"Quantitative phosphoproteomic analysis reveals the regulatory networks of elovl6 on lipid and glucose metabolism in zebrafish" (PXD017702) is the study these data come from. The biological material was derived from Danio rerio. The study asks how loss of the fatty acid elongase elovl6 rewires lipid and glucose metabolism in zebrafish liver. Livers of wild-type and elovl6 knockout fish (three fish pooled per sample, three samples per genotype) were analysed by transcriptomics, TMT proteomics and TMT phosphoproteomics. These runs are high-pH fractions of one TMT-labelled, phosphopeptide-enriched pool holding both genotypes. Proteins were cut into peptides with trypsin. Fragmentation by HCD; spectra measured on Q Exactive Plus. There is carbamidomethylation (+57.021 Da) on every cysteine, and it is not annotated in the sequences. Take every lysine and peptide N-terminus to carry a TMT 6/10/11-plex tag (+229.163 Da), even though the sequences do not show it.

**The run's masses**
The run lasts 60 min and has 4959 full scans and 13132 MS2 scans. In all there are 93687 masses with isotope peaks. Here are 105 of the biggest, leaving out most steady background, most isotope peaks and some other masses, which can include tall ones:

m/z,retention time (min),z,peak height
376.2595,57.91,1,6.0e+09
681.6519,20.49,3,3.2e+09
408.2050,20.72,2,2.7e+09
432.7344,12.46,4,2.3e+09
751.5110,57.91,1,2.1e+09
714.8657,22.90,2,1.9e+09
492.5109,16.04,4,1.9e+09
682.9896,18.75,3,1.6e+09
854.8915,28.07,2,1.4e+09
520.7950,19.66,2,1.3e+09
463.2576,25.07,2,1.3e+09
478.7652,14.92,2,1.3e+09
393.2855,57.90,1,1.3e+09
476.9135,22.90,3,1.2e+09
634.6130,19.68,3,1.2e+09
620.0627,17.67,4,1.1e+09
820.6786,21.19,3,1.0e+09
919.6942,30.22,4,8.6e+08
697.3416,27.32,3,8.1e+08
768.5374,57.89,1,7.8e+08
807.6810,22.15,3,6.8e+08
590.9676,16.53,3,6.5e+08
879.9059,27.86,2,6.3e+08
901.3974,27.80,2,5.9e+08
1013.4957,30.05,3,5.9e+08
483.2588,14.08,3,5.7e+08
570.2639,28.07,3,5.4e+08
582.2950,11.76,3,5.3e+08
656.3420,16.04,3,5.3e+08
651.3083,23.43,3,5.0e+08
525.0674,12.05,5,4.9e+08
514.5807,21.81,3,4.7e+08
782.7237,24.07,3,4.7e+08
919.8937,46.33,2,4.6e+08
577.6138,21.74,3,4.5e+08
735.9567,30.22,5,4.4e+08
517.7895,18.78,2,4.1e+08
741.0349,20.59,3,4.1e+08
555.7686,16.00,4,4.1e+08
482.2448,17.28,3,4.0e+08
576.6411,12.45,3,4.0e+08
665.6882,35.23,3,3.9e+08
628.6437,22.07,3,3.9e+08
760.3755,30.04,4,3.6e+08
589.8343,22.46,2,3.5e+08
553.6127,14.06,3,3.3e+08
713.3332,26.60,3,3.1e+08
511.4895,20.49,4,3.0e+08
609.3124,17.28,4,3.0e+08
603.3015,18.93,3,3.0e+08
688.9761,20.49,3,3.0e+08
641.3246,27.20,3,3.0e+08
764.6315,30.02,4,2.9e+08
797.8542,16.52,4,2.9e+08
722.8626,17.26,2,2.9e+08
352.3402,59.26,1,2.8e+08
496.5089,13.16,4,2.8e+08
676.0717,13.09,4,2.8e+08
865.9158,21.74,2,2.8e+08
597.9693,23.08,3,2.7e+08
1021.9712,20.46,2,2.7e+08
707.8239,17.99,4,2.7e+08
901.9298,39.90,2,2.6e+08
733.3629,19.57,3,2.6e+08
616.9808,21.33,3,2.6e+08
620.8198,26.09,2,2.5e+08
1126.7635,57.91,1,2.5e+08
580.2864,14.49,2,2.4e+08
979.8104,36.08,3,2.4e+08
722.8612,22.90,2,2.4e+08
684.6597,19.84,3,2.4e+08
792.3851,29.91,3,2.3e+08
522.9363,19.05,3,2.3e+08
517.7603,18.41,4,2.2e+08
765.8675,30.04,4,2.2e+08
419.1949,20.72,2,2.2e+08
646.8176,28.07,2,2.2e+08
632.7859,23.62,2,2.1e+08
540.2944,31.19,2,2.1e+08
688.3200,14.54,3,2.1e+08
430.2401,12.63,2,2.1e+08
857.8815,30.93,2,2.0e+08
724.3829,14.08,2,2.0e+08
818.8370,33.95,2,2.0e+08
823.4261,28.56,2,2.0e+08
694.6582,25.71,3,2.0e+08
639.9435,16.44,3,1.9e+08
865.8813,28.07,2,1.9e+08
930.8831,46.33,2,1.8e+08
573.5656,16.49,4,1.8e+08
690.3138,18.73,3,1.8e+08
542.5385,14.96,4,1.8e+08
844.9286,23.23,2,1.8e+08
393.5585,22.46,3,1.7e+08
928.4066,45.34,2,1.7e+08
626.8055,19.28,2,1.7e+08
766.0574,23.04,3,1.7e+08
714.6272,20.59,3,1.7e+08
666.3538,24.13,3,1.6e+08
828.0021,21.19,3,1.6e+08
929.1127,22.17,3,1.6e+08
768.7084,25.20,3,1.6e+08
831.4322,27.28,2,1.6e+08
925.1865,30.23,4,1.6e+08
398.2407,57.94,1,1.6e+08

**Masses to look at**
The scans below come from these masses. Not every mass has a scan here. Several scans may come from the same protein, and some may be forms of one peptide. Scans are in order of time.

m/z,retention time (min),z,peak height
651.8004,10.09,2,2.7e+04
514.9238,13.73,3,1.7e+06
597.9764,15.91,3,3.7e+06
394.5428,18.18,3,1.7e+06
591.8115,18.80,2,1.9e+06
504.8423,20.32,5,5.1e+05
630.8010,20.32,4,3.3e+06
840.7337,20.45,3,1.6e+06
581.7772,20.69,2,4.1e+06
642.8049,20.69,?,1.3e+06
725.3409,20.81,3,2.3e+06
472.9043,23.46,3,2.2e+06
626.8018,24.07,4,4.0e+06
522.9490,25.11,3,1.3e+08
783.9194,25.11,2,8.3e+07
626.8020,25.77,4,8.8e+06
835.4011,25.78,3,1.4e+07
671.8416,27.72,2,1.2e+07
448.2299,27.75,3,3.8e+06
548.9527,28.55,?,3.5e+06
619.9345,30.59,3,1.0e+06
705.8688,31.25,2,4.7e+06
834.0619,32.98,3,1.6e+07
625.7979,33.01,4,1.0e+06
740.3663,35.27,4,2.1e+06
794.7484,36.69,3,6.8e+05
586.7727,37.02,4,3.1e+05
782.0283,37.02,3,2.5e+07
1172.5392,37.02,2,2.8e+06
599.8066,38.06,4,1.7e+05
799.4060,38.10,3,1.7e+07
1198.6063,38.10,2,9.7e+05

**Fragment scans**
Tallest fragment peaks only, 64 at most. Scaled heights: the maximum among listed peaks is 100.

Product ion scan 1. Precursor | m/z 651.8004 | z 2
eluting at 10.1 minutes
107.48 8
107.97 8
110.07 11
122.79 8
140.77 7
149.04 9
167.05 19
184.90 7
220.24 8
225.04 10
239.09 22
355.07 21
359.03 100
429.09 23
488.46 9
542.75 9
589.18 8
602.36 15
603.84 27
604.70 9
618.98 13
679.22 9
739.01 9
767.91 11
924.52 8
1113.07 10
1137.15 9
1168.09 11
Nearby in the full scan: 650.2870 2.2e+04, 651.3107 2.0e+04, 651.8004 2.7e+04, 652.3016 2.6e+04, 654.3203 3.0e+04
Fragment annotation: -
Leading candidate: unidentified

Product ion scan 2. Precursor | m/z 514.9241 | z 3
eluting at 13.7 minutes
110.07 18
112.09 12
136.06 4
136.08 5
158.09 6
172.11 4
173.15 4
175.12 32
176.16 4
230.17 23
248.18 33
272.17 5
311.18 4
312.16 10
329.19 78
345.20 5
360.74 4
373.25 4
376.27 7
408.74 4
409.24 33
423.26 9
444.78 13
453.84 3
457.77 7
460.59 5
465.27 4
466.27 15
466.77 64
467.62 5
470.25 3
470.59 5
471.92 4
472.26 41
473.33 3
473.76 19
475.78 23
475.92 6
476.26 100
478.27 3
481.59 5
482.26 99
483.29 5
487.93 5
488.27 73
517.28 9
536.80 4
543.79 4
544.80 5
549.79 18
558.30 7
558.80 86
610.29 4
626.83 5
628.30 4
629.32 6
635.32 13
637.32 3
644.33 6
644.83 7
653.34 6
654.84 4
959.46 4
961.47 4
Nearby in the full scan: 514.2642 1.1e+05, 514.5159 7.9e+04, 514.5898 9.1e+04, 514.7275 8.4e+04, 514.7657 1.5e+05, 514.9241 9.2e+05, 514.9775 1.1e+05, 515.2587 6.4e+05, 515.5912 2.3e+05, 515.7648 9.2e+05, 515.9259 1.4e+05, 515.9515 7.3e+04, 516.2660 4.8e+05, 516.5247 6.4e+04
Fragment annotation:
m/z 175.12: y1
m/z 329.19: y3
m/z 345.20: b1
m/z 409.24: b3(2+)
m/z 473.76: b4(2+)
m/z 517.28: b5(2+)
m/z 158.09: y1-17
m/z 311.18: y3-18
m/z 312.16: y3-17
m/z 628.30: y6-98
m/z 558.80: b6-98(2+)
m/z 482.26: prec-98(3+)
m/z 112.09: imm. R-17
m/z 230.17: tag ion
Leading candidate: DKDEST[Phospho]PGR
Estimated confidence: 0.80
Other candidates: none found
From: U2 snRNP-associated SURP motif-containing protein (u2surp, E9QCG7), if the peptide is right

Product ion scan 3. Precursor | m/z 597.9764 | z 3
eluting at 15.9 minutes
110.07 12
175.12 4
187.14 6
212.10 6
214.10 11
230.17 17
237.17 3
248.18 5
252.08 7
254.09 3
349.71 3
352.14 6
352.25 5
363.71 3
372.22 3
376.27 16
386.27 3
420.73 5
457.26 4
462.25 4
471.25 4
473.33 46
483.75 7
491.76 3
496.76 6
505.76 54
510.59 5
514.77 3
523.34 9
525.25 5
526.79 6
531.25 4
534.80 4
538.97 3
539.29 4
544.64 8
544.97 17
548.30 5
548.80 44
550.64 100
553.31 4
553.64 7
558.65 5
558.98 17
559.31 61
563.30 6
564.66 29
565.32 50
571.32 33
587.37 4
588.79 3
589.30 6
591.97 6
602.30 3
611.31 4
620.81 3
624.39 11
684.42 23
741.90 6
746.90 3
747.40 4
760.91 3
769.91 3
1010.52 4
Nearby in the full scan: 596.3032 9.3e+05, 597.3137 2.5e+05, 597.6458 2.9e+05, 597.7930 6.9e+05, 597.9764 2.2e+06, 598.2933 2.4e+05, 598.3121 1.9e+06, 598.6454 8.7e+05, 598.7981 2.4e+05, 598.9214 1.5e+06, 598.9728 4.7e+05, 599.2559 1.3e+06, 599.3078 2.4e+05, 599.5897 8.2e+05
Fragment annotation:
m/z 376.27: y1
m/z 473.33: y2
m/z 237.17: y2(2+)
m/z 587.37: y3
m/z 684.42: y4
m/z 386.27: b1
m/z 363.71: b4(2+)
m/z 420.73: b5(2+)
m/z 471.25: b6(2+)
m/z 525.25: y7-17(2+)
m/z 462.25: b6-18(2+)
m/z 1010.52: b7-98
m/z 505.76: b7-98(2+)
m/z 611.31: b9-98(2+)
m/z 565.32: prec-98(3+)
m/z 591.97: prec-18(3+)
m/z 230.17: tag ion
Leading candidate: RPNENTS[Phospho]PNPK
Estimated confidence: 0.90
Other candidates: RPNENT[Phospho]SPNPK 0.10
From: E3 ubiquitin-protein ligase rnf213-alpha (rnf213a, A0A0R4IBK5)

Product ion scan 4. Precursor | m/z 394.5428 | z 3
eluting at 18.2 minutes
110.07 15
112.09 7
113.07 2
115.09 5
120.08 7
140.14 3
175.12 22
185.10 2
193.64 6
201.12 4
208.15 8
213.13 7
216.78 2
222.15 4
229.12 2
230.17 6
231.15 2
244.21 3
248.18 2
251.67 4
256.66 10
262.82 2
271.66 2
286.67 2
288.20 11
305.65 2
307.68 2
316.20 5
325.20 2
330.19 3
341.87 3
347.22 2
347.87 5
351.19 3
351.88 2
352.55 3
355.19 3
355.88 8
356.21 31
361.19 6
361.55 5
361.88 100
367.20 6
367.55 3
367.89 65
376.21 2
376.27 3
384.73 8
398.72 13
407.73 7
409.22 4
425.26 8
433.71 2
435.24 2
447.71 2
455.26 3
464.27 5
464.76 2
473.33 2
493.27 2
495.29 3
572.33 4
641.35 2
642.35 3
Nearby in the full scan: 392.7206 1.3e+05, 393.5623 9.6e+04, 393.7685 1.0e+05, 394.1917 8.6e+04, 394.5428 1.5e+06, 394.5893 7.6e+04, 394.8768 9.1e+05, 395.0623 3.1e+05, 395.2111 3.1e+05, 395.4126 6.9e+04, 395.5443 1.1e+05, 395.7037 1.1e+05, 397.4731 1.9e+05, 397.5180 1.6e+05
Fragment annotation:
m/z 175.12: y1
m/z 288.20: y2
m/z 425.26: y3
m/z 213.13: y3(2+)
m/z 572.33: y4
m/z 286.67: y4(2+)
m/z 193.64: b1(2+)
m/z 222.15: b2(2+)
m/z 305.65: b3(2+)
m/z 447.71: b5(2+)
m/z 641.35: y5-98
m/z 256.66: b3-98(2+)
m/z 330.19: b4-98(2+)
m/z 398.72: b5-98(2+)
m/z 455.26: b6-98(2+)
m/z 361.88: prec-98(3+)
m/z 110.07: imm. H
m/z 112.09: imm. R-17
m/z 120.08: imm. F
m/z 230.17: tag ion
Leading candidate: RGS[Phospho]FHLR
Estimated confidence: 0.99
Other candidates: none found
From: Junction-mediating and -regulatory protein (jmy, Q6NVC9)

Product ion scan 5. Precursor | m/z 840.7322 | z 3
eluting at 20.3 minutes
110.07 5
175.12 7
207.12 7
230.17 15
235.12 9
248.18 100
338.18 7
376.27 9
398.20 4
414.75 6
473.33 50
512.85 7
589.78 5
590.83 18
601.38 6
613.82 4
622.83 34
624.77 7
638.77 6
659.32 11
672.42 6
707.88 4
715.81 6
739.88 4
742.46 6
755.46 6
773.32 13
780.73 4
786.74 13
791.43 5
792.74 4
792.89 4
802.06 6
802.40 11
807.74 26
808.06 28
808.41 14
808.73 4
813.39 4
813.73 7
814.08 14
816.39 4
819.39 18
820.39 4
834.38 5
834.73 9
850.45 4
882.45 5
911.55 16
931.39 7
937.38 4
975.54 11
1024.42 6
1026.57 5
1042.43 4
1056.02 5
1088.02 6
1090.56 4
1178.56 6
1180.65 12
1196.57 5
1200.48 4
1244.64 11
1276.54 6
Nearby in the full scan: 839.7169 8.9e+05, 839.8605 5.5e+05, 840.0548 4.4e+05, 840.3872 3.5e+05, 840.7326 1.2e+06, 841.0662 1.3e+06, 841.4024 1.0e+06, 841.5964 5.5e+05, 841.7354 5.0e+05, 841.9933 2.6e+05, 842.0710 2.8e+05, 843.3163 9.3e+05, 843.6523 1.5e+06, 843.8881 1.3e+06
Fragment annotation:
m/z 376.27: y1
m/z 473.33: y2
m/z 601.38: y3
m/z 672.42: y4
m/z 975.54: y7
m/z 1090.56: y8
m/z 1244.64: y10
m/z 622.83: y10(2+)
m/z 739.88: y12(2+)
m/z 882.45: y15(2+)
m/z 1042.43: b8
m/z 1276.54: b10
m/z 638.77: b10(2+)
m/z 715.81: b12(2+)
m/z 773.32: b13(2+)
m/z 755.46: y5-64
m/z 911.55: y7-64
m/z 1026.57: y8-64
m/z 1180.65: y10-64
m/z 590.83: y10-64(2+)
m/z 707.88: y12-64(2+)
m/z 850.45: y15-64(2+)
m/z 659.32: b5-98
m/z 937.38: b7-18
m/z 1178.56: b10-98
m/z 589.78: b10-98(2+)
m/z 808.06: prec-98(3+)
m/z 819.39: prec-64(3+)
m/z 834.73: prec-18(3+)
m/z 110.07: imm. H
m/z 230.17: tag ion
Leading candidate: DGT[Phospho]SSPTSPHPGN[Deamidated]GVM[Oxidation]AQPK
Estimated confidence: 0.90
Other candidates: none found
From: CD2-associated protein (cd2ap, F1R1N9)

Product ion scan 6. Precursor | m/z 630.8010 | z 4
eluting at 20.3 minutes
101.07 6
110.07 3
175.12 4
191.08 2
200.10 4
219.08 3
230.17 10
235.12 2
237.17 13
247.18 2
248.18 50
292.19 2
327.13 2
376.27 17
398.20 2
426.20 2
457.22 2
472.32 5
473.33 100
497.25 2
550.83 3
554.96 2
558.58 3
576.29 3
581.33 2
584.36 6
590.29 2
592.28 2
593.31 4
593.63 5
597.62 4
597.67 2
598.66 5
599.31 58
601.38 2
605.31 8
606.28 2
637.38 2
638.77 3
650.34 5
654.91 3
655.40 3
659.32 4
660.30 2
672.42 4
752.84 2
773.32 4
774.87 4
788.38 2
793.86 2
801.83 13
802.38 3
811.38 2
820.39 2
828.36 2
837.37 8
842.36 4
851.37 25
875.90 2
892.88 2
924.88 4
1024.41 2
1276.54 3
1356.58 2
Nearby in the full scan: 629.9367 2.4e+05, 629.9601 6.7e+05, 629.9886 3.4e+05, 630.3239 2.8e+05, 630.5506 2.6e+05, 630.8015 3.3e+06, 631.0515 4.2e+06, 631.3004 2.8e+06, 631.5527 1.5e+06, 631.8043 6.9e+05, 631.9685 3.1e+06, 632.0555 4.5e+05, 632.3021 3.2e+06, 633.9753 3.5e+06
The same neutral mass as scan 5, in a different charge state and at about the same time. A modification may sit on another residue here, which would move the fragments between the two sites. Shared peaks include that scan's b10, b10(2+), b13(2+), y1, y2, y3 and y4.
Fragment annotation:
m/z 376.27: y1
m/z 473.33: y2
m/z 237.17: y2(2+)
m/z 601.38: y3
m/z 672.42: y4
m/z 1276.54: b10
m/z 638.77: b10(2+)
m/z 773.32: b13(2+)
m/z 801.83: b14(2+)
m/z 851.37: b15(2+)
m/z 924.88: b16(2+)
m/z 584.36: y3-17
m/z 655.40: y4-17
m/z 659.32: b5-98
m/z 752.84: b14-98(2+)
m/z 802.38: b15-98(2+)
m/z 842.36: b15-18(2+)
m/z 875.90: b16-98(2+)
m/z 191.08: int M[Oxidation]A-28
m/z 200.10: int AQ
m/z 219.08: int M[Oxidation]A
m/z 235.12: int PH
m/z 327.13: int PGN[Deamidated]G
m/z 426.20: int PGN[Deamidated]GV
m/z 101.07: imm. Q
m/z 110.07: imm. H
m/z 230.17: tag ion
Leading candidate: DGTSS[Phospho]PTSPHPGN[Deamidated]GVM[Oxidation]AQPK
Estimated confidence: 0.90
Other candidates: none found
From: CD2-associated protein (cd2ap, F1R1N9)

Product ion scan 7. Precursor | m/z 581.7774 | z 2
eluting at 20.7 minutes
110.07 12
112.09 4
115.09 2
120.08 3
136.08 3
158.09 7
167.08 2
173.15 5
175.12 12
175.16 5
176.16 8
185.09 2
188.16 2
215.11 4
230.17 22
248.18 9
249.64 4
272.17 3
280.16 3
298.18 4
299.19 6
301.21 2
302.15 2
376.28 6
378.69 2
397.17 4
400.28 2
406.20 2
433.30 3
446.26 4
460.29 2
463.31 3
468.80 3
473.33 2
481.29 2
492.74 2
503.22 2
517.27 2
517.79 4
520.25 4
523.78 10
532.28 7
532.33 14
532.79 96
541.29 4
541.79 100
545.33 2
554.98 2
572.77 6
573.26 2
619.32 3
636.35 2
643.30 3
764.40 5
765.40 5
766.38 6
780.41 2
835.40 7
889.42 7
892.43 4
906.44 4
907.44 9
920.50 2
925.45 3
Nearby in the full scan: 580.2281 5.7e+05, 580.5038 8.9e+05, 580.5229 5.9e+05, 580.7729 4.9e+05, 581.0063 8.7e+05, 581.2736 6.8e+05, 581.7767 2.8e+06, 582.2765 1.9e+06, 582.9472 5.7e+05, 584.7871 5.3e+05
Fragment annotation:
m/z 175.12: y1
m/z 406.20: y4
m/z 520.25: y5
m/z 619.32: y6
m/z 766.38: y7
m/z 397.17: b1
m/z 643.30: b3
m/z 158.09: y1-17
m/z 215.11: y2-17
m/z 302.15: y3-17
m/z 503.22: y5-17
m/z 446.26: b2-98
m/z 545.33: b3-98
m/z 532.79: prec-98(2+)
m/z 572.77: prec-18(2+)
m/z 573.26: prec-17(2+)
m/z 112.09: imm. R-17
m/z 120.08: imm. F
m/z 230.17: tag ion
Leading candidate: S[Phospho]FVNSSGR
Estimated confidence: 0.99
Other candidates: none found
From: Plakophilin-3a isoform X1 (pkp3a, A0AC58IUL9)

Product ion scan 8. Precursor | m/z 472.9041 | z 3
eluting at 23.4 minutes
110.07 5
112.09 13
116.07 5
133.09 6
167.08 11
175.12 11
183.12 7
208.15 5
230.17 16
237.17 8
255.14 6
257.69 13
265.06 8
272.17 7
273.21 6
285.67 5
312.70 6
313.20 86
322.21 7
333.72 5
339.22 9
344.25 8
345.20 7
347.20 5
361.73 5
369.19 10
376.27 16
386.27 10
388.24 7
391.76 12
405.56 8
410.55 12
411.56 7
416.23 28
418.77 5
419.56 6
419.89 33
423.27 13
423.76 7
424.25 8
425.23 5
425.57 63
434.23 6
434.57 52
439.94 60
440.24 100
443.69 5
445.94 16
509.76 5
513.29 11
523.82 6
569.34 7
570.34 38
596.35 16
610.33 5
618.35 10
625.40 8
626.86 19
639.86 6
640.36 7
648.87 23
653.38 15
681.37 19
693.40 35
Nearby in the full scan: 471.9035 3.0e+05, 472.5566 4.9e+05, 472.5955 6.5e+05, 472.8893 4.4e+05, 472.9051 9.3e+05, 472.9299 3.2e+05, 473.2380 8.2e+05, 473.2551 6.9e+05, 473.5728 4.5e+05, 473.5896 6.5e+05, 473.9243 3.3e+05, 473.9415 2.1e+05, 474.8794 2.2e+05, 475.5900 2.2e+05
Fragment annotation: -
Leading candidate: unknown

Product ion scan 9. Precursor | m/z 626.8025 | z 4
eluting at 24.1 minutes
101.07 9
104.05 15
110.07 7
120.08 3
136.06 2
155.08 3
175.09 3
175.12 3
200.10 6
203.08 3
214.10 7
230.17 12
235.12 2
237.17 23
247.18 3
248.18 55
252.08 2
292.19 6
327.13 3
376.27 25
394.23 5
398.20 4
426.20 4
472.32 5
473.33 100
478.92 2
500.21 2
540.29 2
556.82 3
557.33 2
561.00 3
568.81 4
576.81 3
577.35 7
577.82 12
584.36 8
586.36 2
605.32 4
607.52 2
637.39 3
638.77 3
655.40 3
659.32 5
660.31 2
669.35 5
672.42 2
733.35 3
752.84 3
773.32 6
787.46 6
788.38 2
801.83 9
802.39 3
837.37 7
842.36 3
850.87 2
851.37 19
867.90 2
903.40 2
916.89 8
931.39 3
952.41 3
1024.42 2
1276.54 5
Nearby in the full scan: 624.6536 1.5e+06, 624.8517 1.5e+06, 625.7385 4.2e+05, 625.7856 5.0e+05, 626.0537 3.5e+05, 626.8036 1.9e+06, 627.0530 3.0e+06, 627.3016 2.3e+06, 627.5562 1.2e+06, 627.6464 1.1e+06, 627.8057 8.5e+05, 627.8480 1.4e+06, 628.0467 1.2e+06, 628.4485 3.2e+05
Against scan 5, this peptide measures about 15.99 Da lighter. Recurring here: scan 5's b10, b10(2+), b13(2+), y1, y2 and y4.
Fragment annotation:
m/z 376.27: y1
m/z 473.33: y2
m/z 237.17: y2(2+)
m/z 672.42: y4
m/z 1276.54: b10
m/z 638.77: b10(2+)
m/z 773.32: b13(2+)
m/z 801.83: b14(2+)
m/z 851.37: b15(2+)
m/z 916.89: b16(2+)
m/z 952.41: b17(2+)
m/z 584.36: y3-17
m/z 655.40: y4-17
m/z 659.32: b5-98
m/z 1024.42: b8-18
m/z 752.84: b14-98(2+)
m/z 802.39: b15-98(2+)
m/z 842.36: b15-18(2+)
m/z 867.90: b16-98(2+)
m/z 155.08: int PG
m/z 175.09: int MA-28
m/z 200.10: int AQ
m/z 203.08: int MA
m/z 235.12: int PH
m/z 327.13: int PGN[Deamidated]G
m/z 426.20: int PGN[Deamidated]GV
m/z 101.07: imm. Q
m/z 104.05: imm. M
m/z 110.07: imm. H
m/z 230.17: tag ion
Leading candidate: DGT[Phospho]SSPTSPHPGN[Deamidated]GVMAQPK
Estimated confidence: 0.80
Other candidates: none found
From: CD2-associated protein (cd2ap, F1R1N9), if the peptide is right

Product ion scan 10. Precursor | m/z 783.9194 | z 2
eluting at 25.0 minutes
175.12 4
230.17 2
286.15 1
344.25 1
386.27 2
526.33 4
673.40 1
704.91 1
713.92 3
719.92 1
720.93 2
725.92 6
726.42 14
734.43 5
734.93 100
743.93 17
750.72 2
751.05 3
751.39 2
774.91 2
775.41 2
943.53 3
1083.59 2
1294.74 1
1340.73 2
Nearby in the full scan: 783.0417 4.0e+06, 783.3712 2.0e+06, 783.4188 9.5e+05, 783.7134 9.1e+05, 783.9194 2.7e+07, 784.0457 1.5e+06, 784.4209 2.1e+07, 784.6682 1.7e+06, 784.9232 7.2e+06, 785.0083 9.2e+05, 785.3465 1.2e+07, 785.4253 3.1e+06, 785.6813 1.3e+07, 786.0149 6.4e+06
Fragment annotation:
m/z 175.12: y1
m/z 673.40: y6
m/z 943.53: y9
m/z 386.27: b1
m/z 286.15: y2-17
m/z 1083.59: y11-98
m/z 526.33: b3-98
m/z 1294.74: b11-98
m/z 734.93: prec-98(2+)
m/z 774.91: prec-18(2+)
m/z 775.41: prec-17(2+)
m/z 230.17: tag ion
Leading candidate: RAS[Phospho]GNVASLVQR
Estimated confidence: 0.90
Other candidates: none found
From: CD2-associated protein (cd2ap, F1R1N9)

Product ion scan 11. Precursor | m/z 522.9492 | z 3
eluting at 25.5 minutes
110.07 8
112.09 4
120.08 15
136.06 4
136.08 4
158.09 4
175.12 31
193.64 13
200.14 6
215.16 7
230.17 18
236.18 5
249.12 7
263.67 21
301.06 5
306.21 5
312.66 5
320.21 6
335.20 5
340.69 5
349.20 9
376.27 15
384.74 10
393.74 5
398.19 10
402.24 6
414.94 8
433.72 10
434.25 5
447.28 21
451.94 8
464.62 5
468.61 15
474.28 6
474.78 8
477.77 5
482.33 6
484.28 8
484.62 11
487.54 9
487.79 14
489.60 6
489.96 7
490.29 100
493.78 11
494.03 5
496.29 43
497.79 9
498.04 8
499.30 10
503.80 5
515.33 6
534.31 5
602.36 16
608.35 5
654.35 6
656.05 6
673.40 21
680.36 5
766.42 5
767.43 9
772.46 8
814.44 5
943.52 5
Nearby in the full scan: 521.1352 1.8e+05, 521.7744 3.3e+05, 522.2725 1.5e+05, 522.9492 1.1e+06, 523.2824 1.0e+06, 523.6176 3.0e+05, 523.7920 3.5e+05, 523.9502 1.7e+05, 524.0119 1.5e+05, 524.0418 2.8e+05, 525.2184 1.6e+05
The same neutral mass as scan 10, at another charge. The peaks in common include that scan's y1, y6 and y9.
Fragment annotation:
m/z 175.12: y1
m/z 402.24: y3
m/z 515.33: y4
m/z 602.36: y5
m/z 673.40: y6
m/z 772.46: y7
m/z 943.52: y9
m/z 193.64: b1(2+)
m/z 312.66: b3(2+)
m/z 398.19: b5(2+)
m/z 158.09: y1-17
m/z 263.67: b3-98(2+)
m/z 349.20: b5-98(2+)
m/z 434.25: b7-98(2+)
m/z 477.77: b8-98(2+)
m/z 534.31: b9-98(2+)
m/z 490.29: prec-98(3+)
m/z 112.09: imm. R-17
m/z 230.17: tag ion
Leading candidate: RAS[Phospho]GNVASLVQR
Estimated confidence: 0.99
Other candidates: none found
From: CD2-associated protein (cd2ap, F1R1N9)

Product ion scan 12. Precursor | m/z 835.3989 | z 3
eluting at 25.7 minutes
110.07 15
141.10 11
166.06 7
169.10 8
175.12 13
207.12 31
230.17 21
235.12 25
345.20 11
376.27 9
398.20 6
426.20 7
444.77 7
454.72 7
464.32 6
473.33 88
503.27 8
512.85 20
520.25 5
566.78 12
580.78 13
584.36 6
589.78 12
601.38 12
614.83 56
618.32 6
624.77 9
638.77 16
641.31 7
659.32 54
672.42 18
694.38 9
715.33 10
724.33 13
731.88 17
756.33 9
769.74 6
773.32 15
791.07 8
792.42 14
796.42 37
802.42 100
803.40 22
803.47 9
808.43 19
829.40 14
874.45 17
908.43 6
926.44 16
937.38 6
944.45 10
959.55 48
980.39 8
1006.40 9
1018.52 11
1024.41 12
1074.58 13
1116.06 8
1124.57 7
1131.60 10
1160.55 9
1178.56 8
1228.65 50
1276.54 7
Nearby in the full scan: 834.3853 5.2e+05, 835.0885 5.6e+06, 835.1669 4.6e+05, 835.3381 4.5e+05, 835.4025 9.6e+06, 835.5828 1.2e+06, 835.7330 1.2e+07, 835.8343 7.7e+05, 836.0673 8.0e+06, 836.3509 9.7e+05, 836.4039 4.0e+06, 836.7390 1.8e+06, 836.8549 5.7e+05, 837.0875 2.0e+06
Against scan 5, this peptide measures about 16.00 Da lighter. Shared peaks include scan 5's b10, b10(2+), b13(2+), y1, y2, y3 and y4. Shifted by that mass, divided by the ion's charge: scan 5's y7 to 959.55, y8 to 1074.58, y10 to 1228.65, y10(2+) to 614.83, y12(2+) to 731.88.
Fragment annotation:
m/z 376.27: y1
m/z 473.33: y2
m/z 601.38: y3
m/z 672.42: y4
m/z 803.47: y5
m/z 959.55: y7
m/z 1074.58: y8
m/z 1131.60: y9
m/z 1228.65: y10
m/z 614.83: y10(2+)
m/z 731.88: y12(2+)
m/z 345.20: b1
m/z 503.27: b3
m/z 1276.54: b10
m/z 638.77: b10(2+)
m/z 773.32: b13(2+)
m/z 584.36: y3-17
m/z 659.32: b5-18
m/z 937.38: b7-18
m/z 944.45: b8-98
m/z 1024.41: b8-18
m/z 1178.56: b10-98
m/z 589.78: b10-98(2+)
m/z 724.33: b13-98(2+)
m/z 829.40: prec-18(3+)
m/z 207.12: int PH-28
m/z 235.12: int PH
m/z 426.20: int PGN[Deamidated]GV
m/z 110.07: imm. H
m/z 230.17: tag ion
Leading candidate: DGTSSPT[Phospho]SPHPGN[Deamidated]GVMAQPK
Estimated confidence: 0.90
Other candidates: none found
From: CD2-associated protein (cd2ap, F1R1N9)

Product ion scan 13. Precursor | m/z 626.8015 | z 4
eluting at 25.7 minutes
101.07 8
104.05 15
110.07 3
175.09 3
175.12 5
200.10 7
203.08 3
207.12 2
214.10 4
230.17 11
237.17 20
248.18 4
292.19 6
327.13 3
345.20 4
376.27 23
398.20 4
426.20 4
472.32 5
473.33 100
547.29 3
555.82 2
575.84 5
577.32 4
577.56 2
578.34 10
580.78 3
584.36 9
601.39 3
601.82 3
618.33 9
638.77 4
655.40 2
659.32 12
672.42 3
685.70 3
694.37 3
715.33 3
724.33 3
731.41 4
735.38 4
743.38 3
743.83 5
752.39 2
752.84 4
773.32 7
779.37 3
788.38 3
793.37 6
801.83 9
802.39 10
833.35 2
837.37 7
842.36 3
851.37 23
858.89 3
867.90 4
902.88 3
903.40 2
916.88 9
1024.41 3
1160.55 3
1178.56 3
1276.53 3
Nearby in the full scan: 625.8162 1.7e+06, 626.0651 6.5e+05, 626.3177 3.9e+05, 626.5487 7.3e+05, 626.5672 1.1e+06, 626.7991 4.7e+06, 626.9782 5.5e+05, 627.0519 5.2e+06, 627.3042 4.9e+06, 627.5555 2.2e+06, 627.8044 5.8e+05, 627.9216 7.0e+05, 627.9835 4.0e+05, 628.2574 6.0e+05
The same neutral mass as scan 12, in a different charge state and at about the same time. A modification may sit on another residue here, which would move the fragments between the two sites. The peaks in common include scan 12's b1, b10, b10(2+), b13(2+), y1, y2, y3 and y4.
Fragment annotation:
m/z 376.27: y1
m/z 473.33: y2
m/z 237.17: y2(2+)
m/z 601.39: y3
m/z 672.42: y4
m/z 345.20: b1
m/z 1276.53: b10
m/z 638.77: b10(2+)
m/z 773.32: b13(2+)
m/z 801.83: b14(2+)
m/z 851.37: b15(2+)
m/z 916.88: b16(2+)
m/z 584.36: y3-17
m/z 655.40: y4-17
m/z 659.32: b5-98
m/z 1024.41: b8-18
m/z 1178.56: b10-98
m/z 724.33: b13-98(2+)
m/z 752.84: b14-98(2+)
m/z 842.36: b15-18(2+)
m/z 867.90: b16-98(2+)
m/z 175.09: int MA-28
m/z 200.10: int AQ
m/z 203.08: int MA
m/z 327.13: int PGN[Deamidated]G
m/z 426.20: int PGN[Deamidated]GV
m/z 101.07: imm. Q
m/z 104.05: imm. M
m/z 110.07: imm. H
m/z 230.17: tag ion
Leading candidate: DGTSS[Phospho]PTSPHPGN[Deamidated]GVMAQPK
Estimated confidence: 0.90
Other candidates: none found
From: CD2-associated protein (cd2ap, F1R1N9)

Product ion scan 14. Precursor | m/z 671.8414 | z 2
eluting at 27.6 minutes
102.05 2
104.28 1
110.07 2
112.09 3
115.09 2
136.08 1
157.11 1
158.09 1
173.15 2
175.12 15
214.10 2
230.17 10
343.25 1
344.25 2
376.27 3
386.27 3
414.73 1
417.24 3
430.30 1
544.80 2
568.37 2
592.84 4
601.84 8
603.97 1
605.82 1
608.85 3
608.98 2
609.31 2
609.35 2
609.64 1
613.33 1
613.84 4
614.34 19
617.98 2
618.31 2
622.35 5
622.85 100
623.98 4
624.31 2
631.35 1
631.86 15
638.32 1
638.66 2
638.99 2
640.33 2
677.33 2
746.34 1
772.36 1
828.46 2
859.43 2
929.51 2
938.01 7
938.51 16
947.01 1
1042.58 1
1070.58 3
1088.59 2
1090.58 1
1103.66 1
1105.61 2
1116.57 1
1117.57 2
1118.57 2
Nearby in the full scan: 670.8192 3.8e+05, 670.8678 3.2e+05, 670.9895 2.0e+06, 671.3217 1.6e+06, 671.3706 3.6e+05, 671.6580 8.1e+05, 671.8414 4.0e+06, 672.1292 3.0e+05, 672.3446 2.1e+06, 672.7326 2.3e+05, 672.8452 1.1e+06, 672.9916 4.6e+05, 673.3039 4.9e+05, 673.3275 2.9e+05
Fragment annotation:
m/z 175.12: y1
m/z 417.24: y3
m/z 677.33: y5
m/z 386.27: b1
m/z 157.11: y1-18
m/z 158.09: y1-17
m/z 746.34: y6-98
m/z 859.43: y7-98
m/z 568.37: b3-98
m/z 828.46: b5-98
m/z 414.73: b5-98(2+)
m/z 1070.58: b7-98
m/z 622.85: prec-98(2+)
m/z 102.05: imm. E
m/z 112.09: imm. R-17
m/z 230.17: tag ion
Leading candidate: RLS[Phospho]MEIER
Estimated confidence: 0.99
Other candidates: none found
From: Merlin (nf2b, Q6Q413)

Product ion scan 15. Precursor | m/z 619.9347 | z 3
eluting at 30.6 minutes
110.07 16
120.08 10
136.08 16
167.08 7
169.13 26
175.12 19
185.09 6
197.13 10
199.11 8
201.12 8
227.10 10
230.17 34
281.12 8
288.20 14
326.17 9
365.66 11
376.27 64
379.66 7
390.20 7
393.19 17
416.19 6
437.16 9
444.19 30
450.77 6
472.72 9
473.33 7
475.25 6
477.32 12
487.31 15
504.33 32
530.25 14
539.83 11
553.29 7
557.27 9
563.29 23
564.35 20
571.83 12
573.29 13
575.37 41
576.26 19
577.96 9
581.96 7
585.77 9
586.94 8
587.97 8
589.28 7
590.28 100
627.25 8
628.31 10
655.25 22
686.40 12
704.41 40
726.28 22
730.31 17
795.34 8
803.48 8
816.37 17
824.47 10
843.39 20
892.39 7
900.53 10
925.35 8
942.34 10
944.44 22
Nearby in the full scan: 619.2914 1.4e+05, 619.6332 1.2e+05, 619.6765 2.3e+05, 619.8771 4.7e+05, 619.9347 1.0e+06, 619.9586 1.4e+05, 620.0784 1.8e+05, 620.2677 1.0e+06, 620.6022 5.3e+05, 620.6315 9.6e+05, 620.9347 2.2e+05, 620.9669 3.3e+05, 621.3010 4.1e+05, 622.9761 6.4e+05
Fragment annotation:
m/z 175.12: y1
m/z 393.19: y3
m/z 530.25: y4
m/z 475.25: b3
m/z 590.28: b4
m/z 816.37: b6
m/z 730.31: y6-98
m/z 365.66: y6-98(2+)
m/z 843.39: y7-98
m/z 944.44: y8-98
m/z 472.72: y8-98(2+)
m/z 585.77: y10-98(2+)
m/z 110.07: imm. H
m/z 230.17: tag ion
Leading candidate: MGGDPETLS[Phospho]MHSMR
Estimated confidence: 0.99
Other candidates: none found
From: Plakophilin-3a isoform X1 (pkp3a, A0AC58IUL9)

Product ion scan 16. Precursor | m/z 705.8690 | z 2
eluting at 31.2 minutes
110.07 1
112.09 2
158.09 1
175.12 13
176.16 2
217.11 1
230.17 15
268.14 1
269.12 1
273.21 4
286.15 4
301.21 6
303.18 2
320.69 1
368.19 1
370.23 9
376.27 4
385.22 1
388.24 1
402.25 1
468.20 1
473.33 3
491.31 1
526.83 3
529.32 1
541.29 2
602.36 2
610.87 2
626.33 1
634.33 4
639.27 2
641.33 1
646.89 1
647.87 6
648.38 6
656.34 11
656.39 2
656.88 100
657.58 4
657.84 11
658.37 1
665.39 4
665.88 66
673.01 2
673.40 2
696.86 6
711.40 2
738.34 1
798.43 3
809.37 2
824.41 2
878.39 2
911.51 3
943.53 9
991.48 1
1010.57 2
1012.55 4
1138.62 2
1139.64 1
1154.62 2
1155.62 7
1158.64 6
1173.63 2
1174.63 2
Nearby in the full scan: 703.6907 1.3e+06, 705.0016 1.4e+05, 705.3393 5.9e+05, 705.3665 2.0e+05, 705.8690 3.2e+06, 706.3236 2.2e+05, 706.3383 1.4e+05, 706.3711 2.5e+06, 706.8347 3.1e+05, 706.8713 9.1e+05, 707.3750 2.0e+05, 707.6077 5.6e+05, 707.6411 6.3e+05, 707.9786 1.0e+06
Relative to scan 10, this peptide measures about 156.10 Da lighter. Recurring here: scan 10's y1, y6 and y9.
Fragment annotation:
m/z 175.12: y1
m/z 303.18: y2
m/z 402.25: y3
m/z 602.36: y5
m/z 673.40: y6
m/z 943.53: y9
m/z 301.21: b1
m/z 468.20: b2
m/z 639.27: b4
m/z 738.34: b5
m/z 809.37: b6
m/z 158.09: y1-17
m/z 286.15: y2-17
m/z 385.22: y3-17
m/z 1012.55: y10-98
m/z 370.23: b2-98
m/z 541.29: b4-98
m/z 711.40: b6-98
m/z 798.43: b7-98
m/z 878.39: b7-18
m/z 911.51: b8-98
m/z 991.48: b8-18
m/z 1010.57: b9-98
m/z 273.21: a1
m/z 656.88: prec-98(2+)
m/z 696.86: prec-18(2+)
m/z 112.09: imm. R-17
m/z 230.17: tag ion
Leading candidate: AS[Phospho]GNVASLVQR
Estimated confidence: 0.99
Other candidates: none found
From: CD2-associated protein (cd2ap, F1R1N9)

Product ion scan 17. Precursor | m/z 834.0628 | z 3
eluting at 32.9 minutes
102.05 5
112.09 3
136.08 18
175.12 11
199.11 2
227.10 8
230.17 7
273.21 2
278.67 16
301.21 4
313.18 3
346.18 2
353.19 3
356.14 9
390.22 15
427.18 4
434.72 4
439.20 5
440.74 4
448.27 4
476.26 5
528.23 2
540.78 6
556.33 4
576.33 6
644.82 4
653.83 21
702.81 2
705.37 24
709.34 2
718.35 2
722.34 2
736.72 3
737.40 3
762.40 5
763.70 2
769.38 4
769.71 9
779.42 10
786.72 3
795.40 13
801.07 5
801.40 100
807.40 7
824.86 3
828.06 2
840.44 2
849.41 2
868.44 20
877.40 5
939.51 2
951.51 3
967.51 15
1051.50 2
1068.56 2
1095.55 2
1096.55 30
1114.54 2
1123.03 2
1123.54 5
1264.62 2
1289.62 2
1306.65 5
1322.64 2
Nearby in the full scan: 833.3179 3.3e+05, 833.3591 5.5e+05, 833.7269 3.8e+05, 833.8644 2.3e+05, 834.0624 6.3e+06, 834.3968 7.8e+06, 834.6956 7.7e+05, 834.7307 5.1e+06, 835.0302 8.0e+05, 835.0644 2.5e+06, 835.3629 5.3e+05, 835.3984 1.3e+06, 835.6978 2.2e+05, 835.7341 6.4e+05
Fragment annotation:
m/z 175.12: y1
m/z 556.33: y4
m/z 278.67: y4(2+)
m/z 877.40: y7
m/z 439.20: y7(2+)
m/z 702.81: y12(2+)
m/z 301.21: b1
m/z 448.27: b2
m/z 576.33: b3
m/z 705.37: b4
m/z 868.44: b5
m/z 967.51: b6
m/z 1096.55: b7
m/z 1322.64: b9
m/z 313.18: y5-98(2+)
m/z 779.42: y7-98
m/z 390.22: y7-98(2+)
m/z 440.74: y8-98(2+)
m/z 951.51: y9-98
m/z 476.26: y9-98(2+)
m/z 540.78: y10-98(2+)
m/z 1306.65: y12-98
m/z 653.83: y12-98(2+)
m/z 718.35: y13-98(2+)
m/z 849.41: y15-98(2+)
m/z 1051.50: y18-98(2+)
m/z 1114.54: b18-98(2+)
m/z 273.21: a1
m/z 840.44: a5
m/z 939.51: a6
m/z 1068.56: a7
m/z 801.40: prec-98(3+)
m/z 828.06: prec-18(3+)
m/z 199.11: int TP
m/z 227.10: int EP
m/z 356.14: int EPE
m/z 427.18: int PEEA
m/z 528.23: int PEEAT
m/z 102.05: imm. E
m/z 112.09: imm. R-17
m/z 136.08: imm. Y
m/z 230.17: tag ion
Leading candidate: AFQEYVEPEEATPGS[Phospho]PQRR
Estimated confidence: 0.99
Other candidates: none found
From: Dynein light intermediate chain (dync1li2, F1RB89)

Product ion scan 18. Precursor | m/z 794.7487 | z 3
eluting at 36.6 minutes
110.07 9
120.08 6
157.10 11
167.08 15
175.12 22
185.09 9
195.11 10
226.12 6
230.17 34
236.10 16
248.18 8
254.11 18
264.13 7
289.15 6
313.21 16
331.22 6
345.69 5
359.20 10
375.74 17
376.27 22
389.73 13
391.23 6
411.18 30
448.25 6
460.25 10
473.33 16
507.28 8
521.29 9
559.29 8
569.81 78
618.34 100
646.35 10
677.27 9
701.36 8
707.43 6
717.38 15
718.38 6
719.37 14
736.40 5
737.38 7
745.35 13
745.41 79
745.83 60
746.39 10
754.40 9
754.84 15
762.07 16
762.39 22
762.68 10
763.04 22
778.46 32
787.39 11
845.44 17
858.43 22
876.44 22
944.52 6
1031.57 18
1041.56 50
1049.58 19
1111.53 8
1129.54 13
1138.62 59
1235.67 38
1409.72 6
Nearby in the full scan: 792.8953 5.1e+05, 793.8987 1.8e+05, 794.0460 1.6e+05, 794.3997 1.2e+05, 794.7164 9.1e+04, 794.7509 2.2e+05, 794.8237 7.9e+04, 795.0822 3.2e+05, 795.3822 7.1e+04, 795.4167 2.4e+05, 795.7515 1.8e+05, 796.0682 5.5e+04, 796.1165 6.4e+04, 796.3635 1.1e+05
Fragment annotation:
m/z 175.12: y1
m/z 359.20: y3
m/z 460.25: y4
m/z 646.35: y6
m/z 717.38: y7
m/z 845.44: y8
m/z 1041.56: y10
m/z 521.29: y10(2+)
m/z 1138.62: y11
m/z 569.81: y11(2+)
m/z 1235.67: y12
m/z 618.34: y12(2+)
m/z 1409.72: y14
m/z 411.18: b1
m/z 718.38: b4
m/z 876.44: b6
m/z 707.43: b5-98
m/z 787.39: b5-18
m/z 778.46: b6-98
m/z 858.43: b6-18
m/z 1049.58: b9-98
m/z 1129.54: b9-18
m/z 157.10: int PS-28
m/z 167.08: int PS-18
m/z 185.09: int PS
m/z 195.11: int PP
m/z 391.23: int PPPV
m/z 230.17: tag ion
Leading candidate: T[Phospho]PPLSAPSSPPPVQASVTPSR
Estimated confidence: 0.99
Other candidates: none found
From: Niban apoptosis regulator 1b (niban1b, E7FC82)

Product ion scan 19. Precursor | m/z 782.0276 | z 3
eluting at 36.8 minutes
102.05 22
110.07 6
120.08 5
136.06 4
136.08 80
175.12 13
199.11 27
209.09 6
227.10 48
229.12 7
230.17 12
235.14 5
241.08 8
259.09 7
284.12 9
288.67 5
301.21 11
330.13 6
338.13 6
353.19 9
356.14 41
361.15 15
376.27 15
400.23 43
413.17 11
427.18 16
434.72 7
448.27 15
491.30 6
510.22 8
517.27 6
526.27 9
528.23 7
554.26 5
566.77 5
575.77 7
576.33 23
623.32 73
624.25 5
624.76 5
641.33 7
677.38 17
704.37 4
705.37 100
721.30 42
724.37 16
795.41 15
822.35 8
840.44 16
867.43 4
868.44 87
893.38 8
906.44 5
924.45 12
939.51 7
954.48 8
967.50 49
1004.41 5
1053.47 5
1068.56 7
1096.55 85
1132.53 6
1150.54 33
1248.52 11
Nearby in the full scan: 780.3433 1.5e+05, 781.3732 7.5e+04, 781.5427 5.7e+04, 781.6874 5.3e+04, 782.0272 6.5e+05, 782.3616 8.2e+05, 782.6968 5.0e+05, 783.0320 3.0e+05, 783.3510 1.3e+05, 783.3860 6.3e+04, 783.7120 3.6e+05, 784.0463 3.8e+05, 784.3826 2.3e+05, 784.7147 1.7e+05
Relative to scan 17, this peptide measures about 156.11 Da lighter. The peaks in common include that scan's b1, b2, b3, b4, b5, b6, b7 and y1. Moved by the same mass, divided by the ion's charge: that scan's y4 to 400.23 (y3 here), y7 to 721.30 (y6 here), y7(2+) to 361.15 (y6(2+) here), y12(2+) to 624.76 (y11(2+) here).
Fragment annotation:
m/z 175.12: y1
m/z 400.23: y3
m/z 624.25: y5
m/z 721.30: y6
m/z 361.15: y6(2+)
m/z 822.35: y7
m/z 893.38: y8
m/z 1248.52: y11
m/z 624.76: y11(2+)
m/z 301.21: b1
m/z 448.27: b2
m/z 576.33: b3
m/z 705.37: b4
m/z 868.44: b5
m/z 967.50: b6
m/z 1096.55: b7
m/z 526.27: y5-98
m/z 623.32: y6-98
m/z 724.37: y7-98
m/z 795.41: y8-98
m/z 924.45: y9-98
m/z 1004.41: y9-18
m/z 1150.54: y11-98
m/z 575.77: y11-98(2+)
m/z 677.38: a4
m/z 840.44: a5
m/z 939.51: a6
m/z 1068.56: a7
m/z 199.11: int TP
m/z 209.09: int EP-18
m/z 227.10: int EP
m/z 229.12: int VE
m/z 241.08: int EE-18
m/z 259.09: int EE
m/z 330.13: int EEA
m/z 338.13: int EPE-18
m/z 356.14: int EPE
m/z 427.18: int PEEA
m/z 528.23: int PEEAT
m/z 102.05: imm. E
m/z 120.08: imm. F
m/z 136.08: imm. Y
m/z 230.17: tag ion
Leading candidate: AFQEYVEPEEATPGS[Phospho]PQR
Estimated confidence: 0.99
Other candidates: none found
From: Dynein light intermediate chain (dync1li2, F1RB89)

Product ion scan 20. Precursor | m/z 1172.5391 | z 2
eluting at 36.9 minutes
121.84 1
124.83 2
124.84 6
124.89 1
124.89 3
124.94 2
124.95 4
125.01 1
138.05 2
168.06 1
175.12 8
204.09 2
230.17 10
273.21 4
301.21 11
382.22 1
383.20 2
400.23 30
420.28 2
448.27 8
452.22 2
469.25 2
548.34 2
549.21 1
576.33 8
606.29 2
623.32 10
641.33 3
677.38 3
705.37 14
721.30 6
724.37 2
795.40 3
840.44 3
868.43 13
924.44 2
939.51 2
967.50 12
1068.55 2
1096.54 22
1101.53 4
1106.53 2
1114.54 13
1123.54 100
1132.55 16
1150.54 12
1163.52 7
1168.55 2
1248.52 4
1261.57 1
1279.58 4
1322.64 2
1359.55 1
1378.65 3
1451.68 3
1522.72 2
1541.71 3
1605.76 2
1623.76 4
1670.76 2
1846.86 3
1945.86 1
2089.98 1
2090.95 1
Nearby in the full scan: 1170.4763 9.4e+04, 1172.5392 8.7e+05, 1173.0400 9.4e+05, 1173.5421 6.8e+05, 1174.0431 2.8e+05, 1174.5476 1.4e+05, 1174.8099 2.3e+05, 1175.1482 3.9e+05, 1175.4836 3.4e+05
Same neutral mass as scan 19, in a different charge state and at about the same time. Recurring here: scan 19's b4, b5, b6, b7, y1, y3, y6 and y11.
Fragment annotation:
m/z 175.12: y1
m/z 400.23: y3
m/z 721.30: y6
m/z 1248.52: y11
m/z 301.21: b1
m/z 448.27: b2
m/z 576.33: b3
m/z 705.37: b4
m/z 868.43: b5
m/z 967.50: b6
m/z 1096.54: b7
m/z 1322.64: b9
m/z 1451.68: b10
m/z 1522.72: b11
m/z 1623.76: b12
m/z 382.22: y3-18
m/z 383.20: y3-17
m/z 469.25: y4-98
m/z 549.21: y4-18
m/z 623.32: y6-98
m/z 724.37: y7-98
m/z 795.40: y8-98
m/z 924.44: y9-98
m/z 1150.54: y11-98
m/z 1279.58: y12-98
m/z 1359.55: y12-18
m/z 1378.65: y13-98
m/z 1541.71: y14-98
m/z 1670.76: y15-98
m/z 1945.86: y17-98
m/z 1605.76: b12-18
m/z 1846.86: b15-98
m/z 273.21: a1
m/z 420.28: a2
m/z 548.34: a3
m/z 677.38: a4
m/z 840.44: a5
m/z 939.51: a6
m/z 1068.55: a7
m/z 1123.54: prec-98(2+)
m/z 1163.52: prec-18(2+)
m/z 230.17: tag ion
Leading candidate: AFQEYVEPEEATPGS[Phospho]PQR
Estimated confidence: 0.99
Other candidates: none found
From: Dynein light intermediate chain (dync1li2, F1RB89)

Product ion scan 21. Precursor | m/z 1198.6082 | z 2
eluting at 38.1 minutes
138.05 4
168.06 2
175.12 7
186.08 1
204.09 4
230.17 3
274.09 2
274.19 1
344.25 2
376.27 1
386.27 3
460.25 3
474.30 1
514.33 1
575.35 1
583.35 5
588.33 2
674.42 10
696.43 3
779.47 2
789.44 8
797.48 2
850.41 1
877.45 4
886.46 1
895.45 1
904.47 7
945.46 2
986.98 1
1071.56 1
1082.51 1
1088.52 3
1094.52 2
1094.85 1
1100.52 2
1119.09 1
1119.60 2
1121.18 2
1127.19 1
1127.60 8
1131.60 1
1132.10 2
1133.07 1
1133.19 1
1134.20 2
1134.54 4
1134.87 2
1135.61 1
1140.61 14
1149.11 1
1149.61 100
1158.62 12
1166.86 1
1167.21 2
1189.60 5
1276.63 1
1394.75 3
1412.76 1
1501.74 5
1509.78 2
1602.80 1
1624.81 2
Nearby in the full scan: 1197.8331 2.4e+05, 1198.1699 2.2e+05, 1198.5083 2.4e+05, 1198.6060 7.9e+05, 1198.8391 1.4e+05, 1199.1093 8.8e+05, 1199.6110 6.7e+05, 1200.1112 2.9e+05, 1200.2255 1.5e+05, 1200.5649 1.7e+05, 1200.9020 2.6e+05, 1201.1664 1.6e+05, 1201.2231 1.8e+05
Fragment annotation:
m/z 175.12: y1
m/z 274.19: y2
m/z 474.30: y4
m/z 575.35: y5
m/z 674.42: y6
m/z 789.44: y7
m/z 904.47: y8
m/z 1189.60: y11
m/z 1276.63: y12
m/z 1501.74: y14
m/z 1602.80: y15
m/z 386.27: b1
m/z 514.33: b2
m/z 895.45: b5
m/z 886.46: y8-18
m/z 583.35: b3-98
m/z 696.43: b4-98
m/z 797.48: b5-98
m/z 877.45: b5-18
m/z 1394.75: b11-98
m/z 1509.78: b12-98
m/z 1624.81: b13-98
m/z 1149.61: prec-98(2+)
m/z 230.17: tag ion
Leading candidate: RQS[Phospho]LTPQSGIDDDVTSIVR
Estimated confidence: 0.99
Other candidates: none found
From: Trafficking protein particle complex subunit 8 isoform X1 (trappc8, A0AA58BSJ9)

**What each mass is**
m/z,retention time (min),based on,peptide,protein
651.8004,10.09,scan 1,unknown,-
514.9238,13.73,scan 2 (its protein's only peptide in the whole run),DKDEST[Phospho]PGR (uncertain),"u2surp, if the peptide is right (rests on one peptide)"
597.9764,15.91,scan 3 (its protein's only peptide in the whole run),RPNENTS[Phospho]PNPK (site uncertain),rnf213a (rests on one peptide)
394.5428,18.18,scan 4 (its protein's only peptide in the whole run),RGS[Phospho]FHLR,jmy (rests on one peptide)
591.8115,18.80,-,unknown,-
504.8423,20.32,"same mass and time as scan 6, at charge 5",DGTSS[Phospho]PTSPHPGN[Deamidated]GVM[Oxidation]AQPK,cd2ap
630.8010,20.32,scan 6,DGTSS[Phospho]PTSPHPGN[Deamidated]GVM[Oxidation]AQPK,cd2ap
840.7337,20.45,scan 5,DGT[Phospho]SSPTSPHPGN[Deamidated]GVM[Oxidation]AQPK,cd2ap
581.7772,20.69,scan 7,S[Phospho]FVNSSGR,pkp3a
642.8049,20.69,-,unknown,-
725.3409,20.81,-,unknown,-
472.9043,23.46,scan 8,unknown,-
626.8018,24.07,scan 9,DGT[Phospho]SSPTSPHPGN[Deamidated]GVMAQPK (uncertain),"cd2ap, if the peptide is right"
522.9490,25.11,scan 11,RAS[Phospho]GNVASLVQR,cd2ap
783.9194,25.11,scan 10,RAS[Phospho]GNVASLVQR,cd2ap
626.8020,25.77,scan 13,DGTSS[Phospho]PTSPHPGN[Deamidated]GVMAQPK,cd2ap
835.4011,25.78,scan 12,DGTSSPT[Phospho]SPHPGN[Deamidated]GVMAQPK,cd2ap
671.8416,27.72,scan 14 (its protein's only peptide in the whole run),RLS[Phospho]MEIER,nf2b (rests on one peptide)
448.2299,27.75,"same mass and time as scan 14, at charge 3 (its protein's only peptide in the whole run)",RLS[Phospho]MEIER,nf2b (rests on one peptide)
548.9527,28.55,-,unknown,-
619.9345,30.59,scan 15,MGGDPETLS[Phospho]MHSMR,pkp3a
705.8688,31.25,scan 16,AS[Phospho]GNVASLVQR,cd2ap
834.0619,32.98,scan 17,AFQEYVEPEEATPGS[Phospho]PQRR,dync1li2
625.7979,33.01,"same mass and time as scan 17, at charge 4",AFQEYVEPEEATPGS[Phospho]PQRR,dync1li2
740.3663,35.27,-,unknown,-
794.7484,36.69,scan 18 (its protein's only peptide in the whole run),T[Phospho]PPLSAPSSPPPVQASVTPSR,niban1b (rests on one peptide)
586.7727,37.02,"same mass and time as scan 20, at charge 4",AFQEYVEPEEATPGS[Phospho]PQR,dync1li2
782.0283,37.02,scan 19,AFQEYVEPEEATPGS[Phospho]PQR,dync1li2
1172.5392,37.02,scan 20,AFQEYVEPEEATPGS[Phospho]PQR,dync1li2
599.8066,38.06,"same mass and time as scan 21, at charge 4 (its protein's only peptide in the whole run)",RQS[Phospho]LTPQSGIDDDVTSIVR,trappc8 (rests on one peptide)
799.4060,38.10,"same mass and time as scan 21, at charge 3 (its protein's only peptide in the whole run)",RQS[Phospho]LTPQSGIDDDVTSIVR,trappc8 (rests on one peptide)
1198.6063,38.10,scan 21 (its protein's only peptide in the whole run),RQS[Phospho]LTPQSGIDDDVTSIVR,trappc8 (rests on one peptide)

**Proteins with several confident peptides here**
- Scans 5, 6, 10, 11, 12, 13 and 16: 3 peptides of CD2-associated protein (cd2ap, F1R1N9). These scans cover residues 86-97 and 199-218 of its 657 residues. Scan 9 may belong here too.
- Scans 7 and 15: 2 peptides of Plakophilin-3a isoform X1 (pkp3a, A0AC58IUL9). These scans cover residues 97-104 and 189-202 of its 869 residues.
- Scans 17, 19 and 20: 2 peptides of Dynein light intermediate chain (dync1li2, F1RB89). These scans cover residues 176-194 of its 500 residues.